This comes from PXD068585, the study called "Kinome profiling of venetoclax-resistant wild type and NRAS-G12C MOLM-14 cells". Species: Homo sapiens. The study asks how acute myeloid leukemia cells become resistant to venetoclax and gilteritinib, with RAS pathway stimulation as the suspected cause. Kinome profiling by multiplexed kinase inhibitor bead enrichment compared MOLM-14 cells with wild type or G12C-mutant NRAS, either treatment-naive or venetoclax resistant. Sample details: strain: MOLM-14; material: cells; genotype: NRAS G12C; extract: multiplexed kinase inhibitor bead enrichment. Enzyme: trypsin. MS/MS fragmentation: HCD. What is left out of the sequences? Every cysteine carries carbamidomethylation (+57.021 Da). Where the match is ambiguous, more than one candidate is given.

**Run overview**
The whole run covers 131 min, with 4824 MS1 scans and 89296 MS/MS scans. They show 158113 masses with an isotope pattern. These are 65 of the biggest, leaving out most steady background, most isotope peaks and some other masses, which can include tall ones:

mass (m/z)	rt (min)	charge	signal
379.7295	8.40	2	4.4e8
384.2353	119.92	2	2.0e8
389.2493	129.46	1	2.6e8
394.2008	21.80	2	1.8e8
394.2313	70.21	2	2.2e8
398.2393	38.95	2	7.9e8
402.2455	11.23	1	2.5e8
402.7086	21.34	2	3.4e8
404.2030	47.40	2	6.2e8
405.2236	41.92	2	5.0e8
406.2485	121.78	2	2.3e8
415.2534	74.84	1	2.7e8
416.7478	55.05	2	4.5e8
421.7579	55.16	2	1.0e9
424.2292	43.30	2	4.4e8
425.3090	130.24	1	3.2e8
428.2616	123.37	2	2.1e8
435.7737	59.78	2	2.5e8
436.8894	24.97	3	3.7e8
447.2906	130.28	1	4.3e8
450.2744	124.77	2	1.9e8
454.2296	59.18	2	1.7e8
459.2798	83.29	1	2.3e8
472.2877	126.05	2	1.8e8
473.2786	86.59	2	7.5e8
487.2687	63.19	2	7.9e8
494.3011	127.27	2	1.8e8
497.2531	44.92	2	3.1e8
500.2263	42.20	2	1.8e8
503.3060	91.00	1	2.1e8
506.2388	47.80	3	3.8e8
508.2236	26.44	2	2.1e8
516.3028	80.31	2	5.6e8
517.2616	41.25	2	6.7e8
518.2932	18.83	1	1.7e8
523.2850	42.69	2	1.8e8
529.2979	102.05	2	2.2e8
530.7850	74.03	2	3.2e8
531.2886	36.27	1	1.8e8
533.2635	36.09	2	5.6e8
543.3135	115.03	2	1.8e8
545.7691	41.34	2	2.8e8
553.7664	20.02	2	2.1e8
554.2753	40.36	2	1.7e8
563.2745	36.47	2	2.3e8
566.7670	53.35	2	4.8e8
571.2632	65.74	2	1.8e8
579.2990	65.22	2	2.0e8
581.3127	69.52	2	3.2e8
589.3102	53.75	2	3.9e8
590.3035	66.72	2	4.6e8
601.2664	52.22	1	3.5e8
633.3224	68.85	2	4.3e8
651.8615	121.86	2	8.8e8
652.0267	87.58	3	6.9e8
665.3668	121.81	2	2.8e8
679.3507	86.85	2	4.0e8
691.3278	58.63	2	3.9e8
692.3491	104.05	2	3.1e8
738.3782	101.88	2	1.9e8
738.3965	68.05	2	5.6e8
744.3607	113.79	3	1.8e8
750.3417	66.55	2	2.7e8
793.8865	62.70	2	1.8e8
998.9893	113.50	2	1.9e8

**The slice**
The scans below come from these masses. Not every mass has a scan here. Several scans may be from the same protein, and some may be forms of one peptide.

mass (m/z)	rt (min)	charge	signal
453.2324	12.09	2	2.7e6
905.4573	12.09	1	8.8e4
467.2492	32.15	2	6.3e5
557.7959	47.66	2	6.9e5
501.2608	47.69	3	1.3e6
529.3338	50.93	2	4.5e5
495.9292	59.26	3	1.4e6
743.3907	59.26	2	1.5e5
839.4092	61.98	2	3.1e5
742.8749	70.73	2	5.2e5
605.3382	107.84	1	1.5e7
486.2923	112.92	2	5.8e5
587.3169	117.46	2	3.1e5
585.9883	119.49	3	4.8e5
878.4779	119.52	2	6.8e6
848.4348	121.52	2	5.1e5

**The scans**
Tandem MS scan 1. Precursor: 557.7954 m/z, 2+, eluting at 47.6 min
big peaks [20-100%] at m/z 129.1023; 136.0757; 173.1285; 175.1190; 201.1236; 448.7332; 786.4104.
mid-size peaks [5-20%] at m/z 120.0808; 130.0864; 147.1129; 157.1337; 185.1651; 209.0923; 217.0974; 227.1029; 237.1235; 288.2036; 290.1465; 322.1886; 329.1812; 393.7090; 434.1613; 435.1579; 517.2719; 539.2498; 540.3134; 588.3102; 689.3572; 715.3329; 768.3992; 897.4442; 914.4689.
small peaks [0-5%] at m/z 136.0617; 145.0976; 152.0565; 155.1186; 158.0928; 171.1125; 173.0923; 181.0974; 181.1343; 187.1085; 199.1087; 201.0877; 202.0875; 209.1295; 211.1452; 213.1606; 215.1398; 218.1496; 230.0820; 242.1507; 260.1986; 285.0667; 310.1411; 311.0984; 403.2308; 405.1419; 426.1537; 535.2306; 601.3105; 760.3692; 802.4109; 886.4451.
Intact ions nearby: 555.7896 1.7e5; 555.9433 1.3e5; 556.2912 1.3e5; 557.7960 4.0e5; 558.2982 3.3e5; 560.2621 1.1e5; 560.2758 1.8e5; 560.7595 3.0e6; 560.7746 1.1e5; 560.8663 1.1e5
Interpretation: SIQPTANLDR (secure)
Peaks accounted for: 145.0976 internal TA-CO | 158.0928 y(1)-NH3 | 171.1125 internal PT-CO | 173.0923 internal TA | 173.1285 a(2) | 175.1190 y(1) | 181.0974 internal PT-H2O | 199.1087 internal PT | 201.1236 b(2) | 242.1507 internal IQ | 290.1465 y(2) | 329.1812 b(3) | 393.7090 y(7)++ | 403.2308 y(3) | 448.7332 y(8)-H2O++ | 517.2719 y(4) | 588.3102 y(5) | 689.3572 y(6) | 768.3992 y(7)-H2O | 786.4104 y(7) | 897.4442 y(8)-NH3 | 914.4689 y(8)

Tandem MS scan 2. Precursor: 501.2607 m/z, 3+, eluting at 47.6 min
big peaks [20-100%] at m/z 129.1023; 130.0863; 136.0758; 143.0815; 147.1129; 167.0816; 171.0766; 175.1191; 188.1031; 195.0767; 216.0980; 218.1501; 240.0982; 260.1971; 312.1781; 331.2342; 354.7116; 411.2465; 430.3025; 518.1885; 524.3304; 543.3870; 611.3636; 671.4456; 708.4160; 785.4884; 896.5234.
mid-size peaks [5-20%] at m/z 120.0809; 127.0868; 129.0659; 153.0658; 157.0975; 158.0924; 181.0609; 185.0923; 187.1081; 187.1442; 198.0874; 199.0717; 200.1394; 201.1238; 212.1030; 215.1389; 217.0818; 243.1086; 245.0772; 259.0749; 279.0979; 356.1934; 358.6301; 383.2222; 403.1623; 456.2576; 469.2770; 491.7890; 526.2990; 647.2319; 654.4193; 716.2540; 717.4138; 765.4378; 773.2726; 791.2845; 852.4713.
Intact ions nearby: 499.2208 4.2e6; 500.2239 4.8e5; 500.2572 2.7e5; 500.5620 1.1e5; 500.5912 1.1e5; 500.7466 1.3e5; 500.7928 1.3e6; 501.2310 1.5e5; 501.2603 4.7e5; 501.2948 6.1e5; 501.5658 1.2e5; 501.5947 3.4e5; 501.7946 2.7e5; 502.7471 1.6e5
Interpretation: QM[+15.9949]LTASHTLAVDAK (uncertain)
Peaks accounted for: 129.1023 y(1)-H2O | 130.0863 y(1)-NH3 | 147.1129 y(1) | 200.1394 y(2)-H2O | 201.1238 y(2)-NH3 | 212.1030 b(2)-CH4SO | 218.1501 y(2) | 259.0749 b(2)-NH3 | 717.4138 y(7)

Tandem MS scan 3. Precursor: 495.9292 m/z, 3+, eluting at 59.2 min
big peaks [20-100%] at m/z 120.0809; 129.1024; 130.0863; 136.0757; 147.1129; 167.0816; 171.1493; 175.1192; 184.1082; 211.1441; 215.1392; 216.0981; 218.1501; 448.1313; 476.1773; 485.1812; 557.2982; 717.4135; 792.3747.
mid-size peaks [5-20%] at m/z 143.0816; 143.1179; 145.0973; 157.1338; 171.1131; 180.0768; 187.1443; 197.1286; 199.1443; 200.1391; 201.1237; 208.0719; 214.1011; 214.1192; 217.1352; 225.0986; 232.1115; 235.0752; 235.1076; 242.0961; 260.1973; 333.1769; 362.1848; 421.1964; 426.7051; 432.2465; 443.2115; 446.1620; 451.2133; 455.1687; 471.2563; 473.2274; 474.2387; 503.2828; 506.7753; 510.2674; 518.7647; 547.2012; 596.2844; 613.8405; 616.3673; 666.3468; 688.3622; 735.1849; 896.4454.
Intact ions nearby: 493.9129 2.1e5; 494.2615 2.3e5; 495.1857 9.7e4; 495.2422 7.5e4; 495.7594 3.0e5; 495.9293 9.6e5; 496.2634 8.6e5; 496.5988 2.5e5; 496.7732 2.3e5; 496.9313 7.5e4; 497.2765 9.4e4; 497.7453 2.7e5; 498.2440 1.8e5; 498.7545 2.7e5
Interpretation: QMLTASHTLAVDAK (secure)
Peaks accounted for: 129.1024 y(1)-H2O | 130.0863 y(1)-NH3 | 147.1129 y(1) | 200.1391 y(2)-H2O | 201.1237 y(2)-NH3 | 218.1501 y(2) | 232.1115 a(2) | 242.0961 b(2)-H2O | 333.1769 y(3) | 426.7051 b(8)-H2O++ | 432.2465 y(4) | 471.2563 y(9)++ | 474.2387 b(4) | 503.2828 y(5) | 506.7753 y(10)++ | 518.7647 b(10)-H2O++ | 557.2982 y(11)++ | 613.8405 y(12)++ | 616.3673 y(6) | 717.4135 y(7)

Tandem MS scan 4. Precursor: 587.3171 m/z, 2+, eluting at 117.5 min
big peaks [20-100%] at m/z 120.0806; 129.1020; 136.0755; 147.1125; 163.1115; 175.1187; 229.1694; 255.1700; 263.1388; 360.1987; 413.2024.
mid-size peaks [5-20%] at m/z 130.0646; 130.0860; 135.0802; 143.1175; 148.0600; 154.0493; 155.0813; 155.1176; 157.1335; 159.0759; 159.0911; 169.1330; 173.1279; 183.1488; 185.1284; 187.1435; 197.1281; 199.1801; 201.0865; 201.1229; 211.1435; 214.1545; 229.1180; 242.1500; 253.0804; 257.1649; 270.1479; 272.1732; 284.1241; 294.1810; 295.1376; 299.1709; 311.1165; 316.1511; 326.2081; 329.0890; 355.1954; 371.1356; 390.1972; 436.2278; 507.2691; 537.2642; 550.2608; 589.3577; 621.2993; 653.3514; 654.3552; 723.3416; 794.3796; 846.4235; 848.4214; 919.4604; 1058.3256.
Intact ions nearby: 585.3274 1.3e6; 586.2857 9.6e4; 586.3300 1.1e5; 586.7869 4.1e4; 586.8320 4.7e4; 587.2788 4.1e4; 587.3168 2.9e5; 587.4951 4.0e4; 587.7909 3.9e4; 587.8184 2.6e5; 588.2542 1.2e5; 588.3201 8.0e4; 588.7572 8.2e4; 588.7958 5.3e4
Interpretation: [+42.0106]-VLANLAHPPAE (probable)
Peaks accounted for: 148.0600 y(1) | 201.0865 y(2)-H2O | 255.1700 b(2) | 299.1709 internal LAN | 316.1511 y(3) | 326.2081 b(3) | 413.2024 y(4) | 436.2278 internal NLAH | 550.2608 y(5) | 621.2993 y(6) | 848.4214 y(8) | 919.4604 y(9)

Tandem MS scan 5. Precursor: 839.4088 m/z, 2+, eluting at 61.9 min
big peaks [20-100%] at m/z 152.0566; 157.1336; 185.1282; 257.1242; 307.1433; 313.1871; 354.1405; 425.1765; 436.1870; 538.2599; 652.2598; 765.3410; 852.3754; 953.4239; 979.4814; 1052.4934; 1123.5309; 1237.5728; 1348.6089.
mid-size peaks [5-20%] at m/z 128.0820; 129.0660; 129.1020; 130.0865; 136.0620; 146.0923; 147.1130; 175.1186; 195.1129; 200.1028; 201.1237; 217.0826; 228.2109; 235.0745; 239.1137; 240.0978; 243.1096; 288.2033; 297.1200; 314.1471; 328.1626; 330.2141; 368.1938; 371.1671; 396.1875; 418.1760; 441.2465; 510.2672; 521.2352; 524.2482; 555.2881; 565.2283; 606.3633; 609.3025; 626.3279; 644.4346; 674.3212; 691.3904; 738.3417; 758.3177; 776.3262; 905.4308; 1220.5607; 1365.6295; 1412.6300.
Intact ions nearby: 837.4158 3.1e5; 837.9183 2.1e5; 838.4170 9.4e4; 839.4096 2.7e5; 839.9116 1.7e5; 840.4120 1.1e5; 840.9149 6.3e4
Interpretation: LAQQNAVTSLSEECK (secure)
Peaks accounted for: 129.1020 y(1)-H2O | 130.0865 y(1)-NH3 | 147.1130 y(1) | 157.1336 a(2) | 185.1282 b(2) | 200.1028 internal AQ | 201.1237 internal VT | 217.0826 internal SE | 243.1096 internal QN | 257.1242 internal QQ | 307.1433 y(2) | 313.1871 b(3) | 314.1471 internal QNA | 328.1626 internal AQQ | 371.1671 internal QQN | 418.1760 y(3)-H2O | 436.1870 y(3) | 441.2465 b(4) | 538.2599 b(5)-NH3 | 555.2881 b(5) | 565.2283 y(4) | 609.3025 b(6)-NH3 | 626.3279 b(6) | 652.2598 y(5) | 738.3417 y(13)-H2O++ | 765.3410 y(6) | 852.3754 y(7) | 953.4239 y(8) | 1052.4934 y(9) | 1123.5309 y(10) | 1237.5728 y(11) | 1348.6089 y(12)-NH3 | 1365.6295 y(12)

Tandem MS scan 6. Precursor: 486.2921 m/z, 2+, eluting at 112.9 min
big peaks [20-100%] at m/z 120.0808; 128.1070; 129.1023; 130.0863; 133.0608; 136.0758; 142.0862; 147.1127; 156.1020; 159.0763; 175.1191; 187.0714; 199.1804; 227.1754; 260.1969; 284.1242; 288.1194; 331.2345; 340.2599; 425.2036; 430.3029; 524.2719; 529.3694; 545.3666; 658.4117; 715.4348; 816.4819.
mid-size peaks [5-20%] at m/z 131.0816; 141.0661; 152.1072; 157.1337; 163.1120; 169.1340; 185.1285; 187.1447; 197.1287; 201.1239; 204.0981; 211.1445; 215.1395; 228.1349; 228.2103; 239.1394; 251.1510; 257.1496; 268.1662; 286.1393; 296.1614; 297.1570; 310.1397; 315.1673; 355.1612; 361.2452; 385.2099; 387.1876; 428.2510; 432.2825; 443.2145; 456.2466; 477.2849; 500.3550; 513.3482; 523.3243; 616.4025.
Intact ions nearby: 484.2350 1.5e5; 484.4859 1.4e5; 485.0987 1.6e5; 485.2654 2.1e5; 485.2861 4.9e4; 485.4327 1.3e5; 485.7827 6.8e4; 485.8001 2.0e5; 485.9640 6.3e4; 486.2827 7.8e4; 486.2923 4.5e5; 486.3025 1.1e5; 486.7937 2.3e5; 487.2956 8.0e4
Interpretation: [+42.0106]-LTGEVVALK (probable)
Peaks accounted for: 128.1070 a(1) | 129.1023 y(1)-H2O | 130.0863 y(1)-NH3 | 131.0816 internal TG-CO | 141.0661 internal TG-H2O | 147.1127 y(1) | 156.1020 b(1) | 157.1337 internal AL-CO | 159.0763 internal TG | 185.1285 internal AL | 187.0714 internal GE | 239.1394 b(2)-H2O | 257.1496 b(2) | 260.1969 y(2) | 286.1393 internal GEV | 288.1194 internal TGE | 296.1614 b(3)-H2O | 331.2345 y(3) | 385.2099 internal GEVV | 387.1876 internal TGEV | 425.2036 b(4)-H2O | 430.3029 y(4) | 443.2145 b(4) | 477.2849 prec-H2O++ | 524.2719 b(5)-H2O | 529.3694 y(5) | 658.4117 y(6) | 715.4348 y(7) | 816.4819 y(8)

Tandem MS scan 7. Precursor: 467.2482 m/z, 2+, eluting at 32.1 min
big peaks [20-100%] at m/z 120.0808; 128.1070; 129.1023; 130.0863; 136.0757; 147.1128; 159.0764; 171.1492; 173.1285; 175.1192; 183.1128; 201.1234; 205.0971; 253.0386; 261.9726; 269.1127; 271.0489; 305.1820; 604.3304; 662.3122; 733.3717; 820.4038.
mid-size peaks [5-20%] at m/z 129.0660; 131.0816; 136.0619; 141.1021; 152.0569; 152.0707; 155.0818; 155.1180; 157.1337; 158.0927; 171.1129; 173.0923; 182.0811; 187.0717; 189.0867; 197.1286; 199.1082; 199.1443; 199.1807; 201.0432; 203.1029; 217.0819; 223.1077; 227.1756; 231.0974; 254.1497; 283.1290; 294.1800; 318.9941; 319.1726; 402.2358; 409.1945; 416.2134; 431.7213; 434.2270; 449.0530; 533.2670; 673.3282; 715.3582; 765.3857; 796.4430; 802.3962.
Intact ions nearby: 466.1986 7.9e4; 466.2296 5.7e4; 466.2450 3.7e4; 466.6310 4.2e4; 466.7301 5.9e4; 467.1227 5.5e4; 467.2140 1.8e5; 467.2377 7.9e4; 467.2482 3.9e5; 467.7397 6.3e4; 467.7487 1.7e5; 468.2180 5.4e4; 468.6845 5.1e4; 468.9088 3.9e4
Interpretation: LSEGLEGTK (secure)
Peaks accounted for: 129.1023 y(1)-H2O | 130.0863 y(1)-NH3 | 147.1128 y(1) | 173.1285 a(2) | 183.1128 b(2)-H2O | 201.1234 b(2) | 305.1820 y(3) | 416.2134 y(4)-H2O | 434.2270 y(4) | 604.3304 y(6) | 715.3582 y(7)-H2O | 733.3717 y(7) | 802.3962 y(8)-H2O | 820.4038 y(8)

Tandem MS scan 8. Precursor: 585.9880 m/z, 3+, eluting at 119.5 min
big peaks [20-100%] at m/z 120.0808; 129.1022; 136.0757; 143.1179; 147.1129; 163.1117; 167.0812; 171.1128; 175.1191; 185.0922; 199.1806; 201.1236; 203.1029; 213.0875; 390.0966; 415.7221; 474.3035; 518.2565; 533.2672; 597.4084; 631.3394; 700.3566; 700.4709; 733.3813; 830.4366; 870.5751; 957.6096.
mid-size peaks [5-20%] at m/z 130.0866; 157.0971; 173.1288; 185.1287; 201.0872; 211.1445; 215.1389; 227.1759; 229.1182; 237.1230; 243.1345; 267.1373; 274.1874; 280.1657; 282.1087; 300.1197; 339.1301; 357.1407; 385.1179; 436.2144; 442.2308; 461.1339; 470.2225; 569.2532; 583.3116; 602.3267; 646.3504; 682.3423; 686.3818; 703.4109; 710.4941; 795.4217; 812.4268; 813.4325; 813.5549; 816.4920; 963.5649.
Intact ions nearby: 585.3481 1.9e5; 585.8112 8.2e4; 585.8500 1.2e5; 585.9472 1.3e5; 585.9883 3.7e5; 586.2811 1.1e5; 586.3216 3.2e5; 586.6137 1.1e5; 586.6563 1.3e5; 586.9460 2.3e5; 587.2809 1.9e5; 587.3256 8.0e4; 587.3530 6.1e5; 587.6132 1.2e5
Interpretation: LIGSVDDLLPSLPSSSR (secure)
Peaks accounted for: 175.1191 y(1) | 199.1806 a(2) | 227.1759 b(2) | 267.1373 y(5)++ | 415.7221 y(8)++ | 436.2144 y(4) | 533.2672 y(5) | 646.3504 y(6) | 682.3423 b(7)-H2O | 700.3566 b(7) | 733.3813 y(7) | 795.4217 b(8)-H2O | 812.4268 y(8)-H2O | 813.4325 b(8) | 830.4366 y(8)
Probable second peptide in the scan: DPSGLLISVIR, charge 2, m/z 585.35; its peaks: 213.0875 b(2) | 300.1197 b(3) | 357.1407 b(4) | 470.2225 b(5) | 474.3035 y(4) | 583.3116 b(6) | 700.4709 y(6) | 813.5549 y(7) | 870.5751 y(8) | 957.6096 y(9)

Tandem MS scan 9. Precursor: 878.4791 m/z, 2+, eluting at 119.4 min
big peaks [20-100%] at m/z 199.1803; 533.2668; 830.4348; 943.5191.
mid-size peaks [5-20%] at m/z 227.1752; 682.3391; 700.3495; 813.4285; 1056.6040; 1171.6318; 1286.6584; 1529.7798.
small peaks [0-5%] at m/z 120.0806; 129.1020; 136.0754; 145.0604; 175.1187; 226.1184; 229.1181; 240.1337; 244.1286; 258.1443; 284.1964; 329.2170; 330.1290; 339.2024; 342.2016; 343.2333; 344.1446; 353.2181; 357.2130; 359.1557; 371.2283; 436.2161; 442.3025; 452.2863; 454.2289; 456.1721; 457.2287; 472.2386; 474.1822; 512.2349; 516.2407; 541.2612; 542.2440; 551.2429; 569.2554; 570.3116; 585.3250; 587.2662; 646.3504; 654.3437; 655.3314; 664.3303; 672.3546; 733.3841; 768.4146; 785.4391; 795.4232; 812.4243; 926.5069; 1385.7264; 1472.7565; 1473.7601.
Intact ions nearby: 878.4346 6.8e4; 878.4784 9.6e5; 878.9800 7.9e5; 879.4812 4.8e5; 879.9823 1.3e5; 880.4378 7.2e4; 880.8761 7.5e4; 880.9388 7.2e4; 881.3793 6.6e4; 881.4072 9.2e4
Same neutral mass as scan 8, at another charge and at about the same time. Shared peaks include that scan's b(7), b(8), y(1), y(4), y(5), y(6), y(7) and y(8).
Interpretation: LIGSVDDLLPSLPSSSR (secure)
Peaks accounted for: 145.0604 internal GS | 175.1187 y(1) | 199.1803 a(2) | 226.1184 internal GSV-H2O | 227.1752 b(2) | 229.1181 internal DL | 240.1337 internal IGS-H2O | 244.1286 internal GSV | 258.1443 internal IGS | 284.1964 b(3) | 330.1290 internal VDD | 342.2016 internal DLL | 343.2333 a(4) | 344.1446 internal DDL | 353.2181 b(4)-H2O | 357.2130 internal IGSV | 359.1557 internal GSVD | 371.2283 b(4) | 436.2161 y(4) | 452.2863 b(5)-H2O | 457.2287 internal DDLL | 516.2407 y(5)-NH3 | 533.2668 y(5) | 585.3250 b(6) | 646.3504 y(6) | 672.3546 a(7) | 682.3391 b(7)-H2O | 700.3495 b(7) | 733.3841 y(7) | 785.4391 a(8) | 795.4232 b(8)-H2O | 812.4243 y(8)-H2O | 813.4285 b(8) | 830.4348 y(8) | 943.5191 y(9) | 1056.6040 y(10) | 1171.6318 y(11) | 1286.6584 y(12) | 1385.7264 y(13) | 1472.7565 y(14) | 1473.7601 y(14) 13C | 1529.7798 y(15)

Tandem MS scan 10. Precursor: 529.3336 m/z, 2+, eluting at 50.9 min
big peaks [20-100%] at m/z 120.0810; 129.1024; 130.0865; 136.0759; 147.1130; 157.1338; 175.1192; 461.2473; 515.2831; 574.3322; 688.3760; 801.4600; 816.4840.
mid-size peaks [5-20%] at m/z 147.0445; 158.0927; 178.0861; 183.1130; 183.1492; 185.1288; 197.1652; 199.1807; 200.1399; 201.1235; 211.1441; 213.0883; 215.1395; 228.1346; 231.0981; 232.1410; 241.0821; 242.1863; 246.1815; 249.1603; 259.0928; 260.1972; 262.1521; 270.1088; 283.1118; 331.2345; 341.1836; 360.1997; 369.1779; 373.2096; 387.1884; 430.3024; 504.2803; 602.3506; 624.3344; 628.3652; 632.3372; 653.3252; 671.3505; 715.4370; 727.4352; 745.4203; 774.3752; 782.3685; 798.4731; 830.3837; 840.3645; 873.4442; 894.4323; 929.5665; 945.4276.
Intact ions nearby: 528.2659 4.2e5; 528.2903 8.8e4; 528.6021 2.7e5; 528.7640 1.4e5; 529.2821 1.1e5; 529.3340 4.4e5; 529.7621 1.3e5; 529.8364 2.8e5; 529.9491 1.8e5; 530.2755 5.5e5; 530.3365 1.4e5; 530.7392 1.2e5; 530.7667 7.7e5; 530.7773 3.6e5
Relative to scan 6, the neutral mass is about 86.08 Da heavier. Shared peaks include scan 6's y(1), y(2), y(3), y(4), y(7) and y(8). Shifted by that mass: that scan's b(1) to 242.1863 (b(2) here).
Interpretation: KLTGEVVALK (secure)
Peaks accounted for: 129.1024 y(1)-H2O | 130.0865 y(1)-NH3 | 147.1130 y(1) | 242.1863 b(2) | 260.1972 y(2) | 331.2345 y(3) | 430.3024 y(4) | 628.3652 b(6) | 715.4370 y(7) | 727.4352 b(7) | 798.4731 b(8) | 816.4840 y(8) | 929.5665 y(9)

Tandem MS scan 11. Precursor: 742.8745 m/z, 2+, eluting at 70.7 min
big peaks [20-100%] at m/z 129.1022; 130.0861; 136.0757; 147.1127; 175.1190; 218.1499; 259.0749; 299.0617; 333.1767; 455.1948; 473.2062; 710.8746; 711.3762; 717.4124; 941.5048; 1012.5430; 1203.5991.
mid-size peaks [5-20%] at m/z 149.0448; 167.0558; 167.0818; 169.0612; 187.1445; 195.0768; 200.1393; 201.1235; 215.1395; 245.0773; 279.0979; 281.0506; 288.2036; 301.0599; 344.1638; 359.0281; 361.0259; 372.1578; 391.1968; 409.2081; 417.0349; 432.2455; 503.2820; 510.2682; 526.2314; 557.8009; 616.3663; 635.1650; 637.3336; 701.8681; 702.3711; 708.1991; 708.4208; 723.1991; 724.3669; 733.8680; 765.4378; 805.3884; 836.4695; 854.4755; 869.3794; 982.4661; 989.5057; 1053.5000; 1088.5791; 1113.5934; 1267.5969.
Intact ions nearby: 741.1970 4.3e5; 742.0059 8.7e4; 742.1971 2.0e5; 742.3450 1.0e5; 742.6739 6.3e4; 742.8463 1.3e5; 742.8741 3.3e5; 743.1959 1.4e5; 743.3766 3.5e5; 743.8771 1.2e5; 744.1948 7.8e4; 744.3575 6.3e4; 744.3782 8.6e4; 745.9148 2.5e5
Relative to scan 3, the neutral mass is about 1.03 Da lighter. Shared peaks include that scan's y(1), y(2), y(3), y(4), y(5), y(6) and y(7). Moved by the same mass: scan 3's b(4) to 473.2062.
Interpretation: [-17.0265]-QM[+15.9949]LTASHTLAVDAK (secure)
Peaks accounted for: 129.1022 y(1)-H2O | 130.0861 y(1)-NH3 | 147.1127 y(1) | 187.1445 internal LT-CO | 195.0768 b(2)-CH4SO | 200.1393 y(2)-H2O | 201.1235 y(2)-NH3 | 215.1395 internal LT | 218.1499 y(2) | 259.0749 b(2) | 333.1767 y(3) | 344.1638 a(3) | 372.1578 b(3) | 409.2081 b(4)-CH4SO | 432.2455 y(4) | 455.1948 b(4)-H2O | 473.2062 b(4) | 503.2820 y(5) | 526.2314 b(5)-H2O | 616.3663 y(6) | 710.8746 prec-CH4SO++ | 711.3762 prec-CH4SO++ 13C | 717.4124 y(7) | 733.8680 prec-H2O++ | 805.3884 b(8)-CH4SO | 836.4695 y(8)-H2O | 854.4755 y(8) | 869.3794 b(8) | 941.5048 y(9) | 982.4661 b(9) | 989.5057 b(10)-CH4SO | 1012.5430 y(10) | 1053.5000 b(10) | 1088.5791 b(11)-CH4SO | 1113.5934 y(11) | 1203.5991 b(12)-CH4SO | 1267.5969 b(12)

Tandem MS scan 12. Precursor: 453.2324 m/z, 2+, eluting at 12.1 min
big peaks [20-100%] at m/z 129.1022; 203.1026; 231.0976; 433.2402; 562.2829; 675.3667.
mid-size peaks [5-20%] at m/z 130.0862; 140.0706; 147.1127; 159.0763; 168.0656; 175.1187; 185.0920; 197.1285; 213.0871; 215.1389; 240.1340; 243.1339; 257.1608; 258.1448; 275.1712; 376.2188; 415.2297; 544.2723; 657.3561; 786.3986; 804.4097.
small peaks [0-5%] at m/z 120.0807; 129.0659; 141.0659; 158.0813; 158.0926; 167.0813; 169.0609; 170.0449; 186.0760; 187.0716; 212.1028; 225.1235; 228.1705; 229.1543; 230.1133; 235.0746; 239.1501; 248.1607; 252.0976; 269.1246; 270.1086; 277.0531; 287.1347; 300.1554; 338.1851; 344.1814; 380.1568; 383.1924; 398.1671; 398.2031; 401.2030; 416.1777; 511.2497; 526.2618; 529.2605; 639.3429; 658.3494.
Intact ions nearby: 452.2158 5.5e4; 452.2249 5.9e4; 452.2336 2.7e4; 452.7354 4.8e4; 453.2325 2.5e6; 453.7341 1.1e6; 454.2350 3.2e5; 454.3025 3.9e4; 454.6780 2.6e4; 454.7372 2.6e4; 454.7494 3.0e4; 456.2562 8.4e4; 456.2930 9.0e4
Interpretation: TEIEGTQK (secure)
Peaks accounted for: 129.1022 y(1)-H2O | 130.0862 y(1)-NH3 | 141.0659 internal GT-H2O | 147.1127 y(1) | 159.0763 internal GT | 169.0609 internal EG-H2O | 187.0716 internal EG | 203.1026 a(2) | 212.1028 internal TQ-H2O | 213.0871 b(2)-H2O | 215.1389 internal EI-CO | 225.1235 internal EI-H2O | 230.1133 internal TQ | 231.0976 b(2) | 243.1339 internal EI | 257.1608 y(2)-H2O | 258.1448 y(2)-NH3 | 269.1246 internal GTQ-H2O | 275.1712 y(2) | 287.1347 internal GTQ | 300.1554 internal IEG | 338.1851 y(6)++ | 344.1814 b(3) | 376.2188 y(3) | 401.2030 internal IEGT | 415.2297 y(4)-H2O | 416.1777 internal EGTQ | 433.2402 y(4) | 544.2723 y(5)-H2O | 562.2829 y(5) | 657.3561 y(6)-H2O | 675.3667 y(6) | 786.3986 y(7)-H2O | 804.4097 y(7)

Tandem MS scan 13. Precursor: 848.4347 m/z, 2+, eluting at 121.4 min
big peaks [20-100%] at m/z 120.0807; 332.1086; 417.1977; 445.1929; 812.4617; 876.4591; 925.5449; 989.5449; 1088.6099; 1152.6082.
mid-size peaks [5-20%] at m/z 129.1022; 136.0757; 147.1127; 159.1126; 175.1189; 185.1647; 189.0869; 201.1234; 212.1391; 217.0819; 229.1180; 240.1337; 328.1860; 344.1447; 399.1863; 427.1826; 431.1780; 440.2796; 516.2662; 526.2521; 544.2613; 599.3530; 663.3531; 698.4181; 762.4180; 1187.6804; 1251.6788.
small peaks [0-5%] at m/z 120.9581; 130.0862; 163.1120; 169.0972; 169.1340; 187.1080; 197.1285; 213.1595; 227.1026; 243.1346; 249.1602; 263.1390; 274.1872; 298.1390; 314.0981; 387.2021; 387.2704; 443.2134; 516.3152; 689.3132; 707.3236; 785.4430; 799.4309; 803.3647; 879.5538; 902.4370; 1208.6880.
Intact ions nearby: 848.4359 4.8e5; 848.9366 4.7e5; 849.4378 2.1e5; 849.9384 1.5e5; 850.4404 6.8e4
Interpretation: TDDLVYLNVM[+15.9949]ELVR (secure)
Peaks accounted for: 136.0757 immonium Y | 175.1189 y(1) | 185.1647 internal LV-CO | 189.0869 a(2) | 201.1234 internal DL-CO | 213.1595 internal LV | 217.0819 b(2) | 229.1180 internal DL | 243.1346 internal EL | 263.1390 internal VY | 274.1872 y(2) | 314.0981 b(3)-H2O | 328.1860 internal DLV | 332.1086 b(3) | 344.1447 internal DDL | 387.2704 y(3) | 417.1977 a(4) | 427.1826 b(4)-H2O | 443.2134 internal DDLV | 445.1929 b(4) | 516.2662 a(5) | 516.3152 y(4) | 526.2521 b(5)-H2O | 544.2613 b(5) | 599.3530 y(5)-CH4SO | 663.3531 y(5) | 689.3132 b(6)-H2O | 698.4181 y(6)-CH4SO | 707.3236 b(6) | 762.4180 y(6) | 812.4617 y(7)-CH4SO | 876.4591 y(7) | 925.5449 y(8)-CH4SO | 989.5449 y(8) | 1088.6099 y(9)-CH4SO | 1152.6082 y(9) | 1187.6804 y(10)-CH4SO | 1251.6788 y(10)

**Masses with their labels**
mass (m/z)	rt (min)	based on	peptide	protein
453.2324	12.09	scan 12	TEIEGTQK	PTK2B
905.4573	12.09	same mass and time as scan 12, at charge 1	TEIEGTQK	PTK2B
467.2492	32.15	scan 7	LSEGLEGTK	EARS2
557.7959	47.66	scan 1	SIQPTANLDR	PTK2B
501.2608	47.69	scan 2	QM[+15.9949]LTASHTLAVDAK (uncertain)	PTK2B, if the peptide is right
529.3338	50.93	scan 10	KLTGEVVALK	CDK2
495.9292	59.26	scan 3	QMLTASHTLAVDAK	PTK2B
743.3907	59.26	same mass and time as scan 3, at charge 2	QMLTASHTLAVDAK	PTK2B
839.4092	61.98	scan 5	LAQQNAVTSLSEECK	PTK2B
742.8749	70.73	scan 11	[-17.0265]-QM[+15.9949]LTASHTLAVDAK	PTK2B
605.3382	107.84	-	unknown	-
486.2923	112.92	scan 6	[+42.0106]-LTGEVVALK	CDK2
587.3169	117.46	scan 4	[+42.0106]-VLANLAHPPAE	PTK2B
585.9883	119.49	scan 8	LIGSVDDLLPSLPSSSR	PTK2B
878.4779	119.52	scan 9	LIGSVDDLLPSLPSSSR	PTK2B
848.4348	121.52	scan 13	TDDLVYLNVM[+15.9949]ELVR	PTK2B

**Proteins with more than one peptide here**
- Scans 1, 3, 4, 5, 8, 9, 11, 12 and 13: 7 peptides of Protein-tyrosine kinase 2-beta (PTK2B, Q14289). These scans cover residues 866-889, 920-944, 959-973, 975-988 and 999-1009 of its 1009 residues. Scan 2 may belong here too.
- Scans 6 and 10: 2 peptides of Cyclin-dependent kinase 2 (CDK2, P24941). These scans cover residues 24-33 of its 298 residues.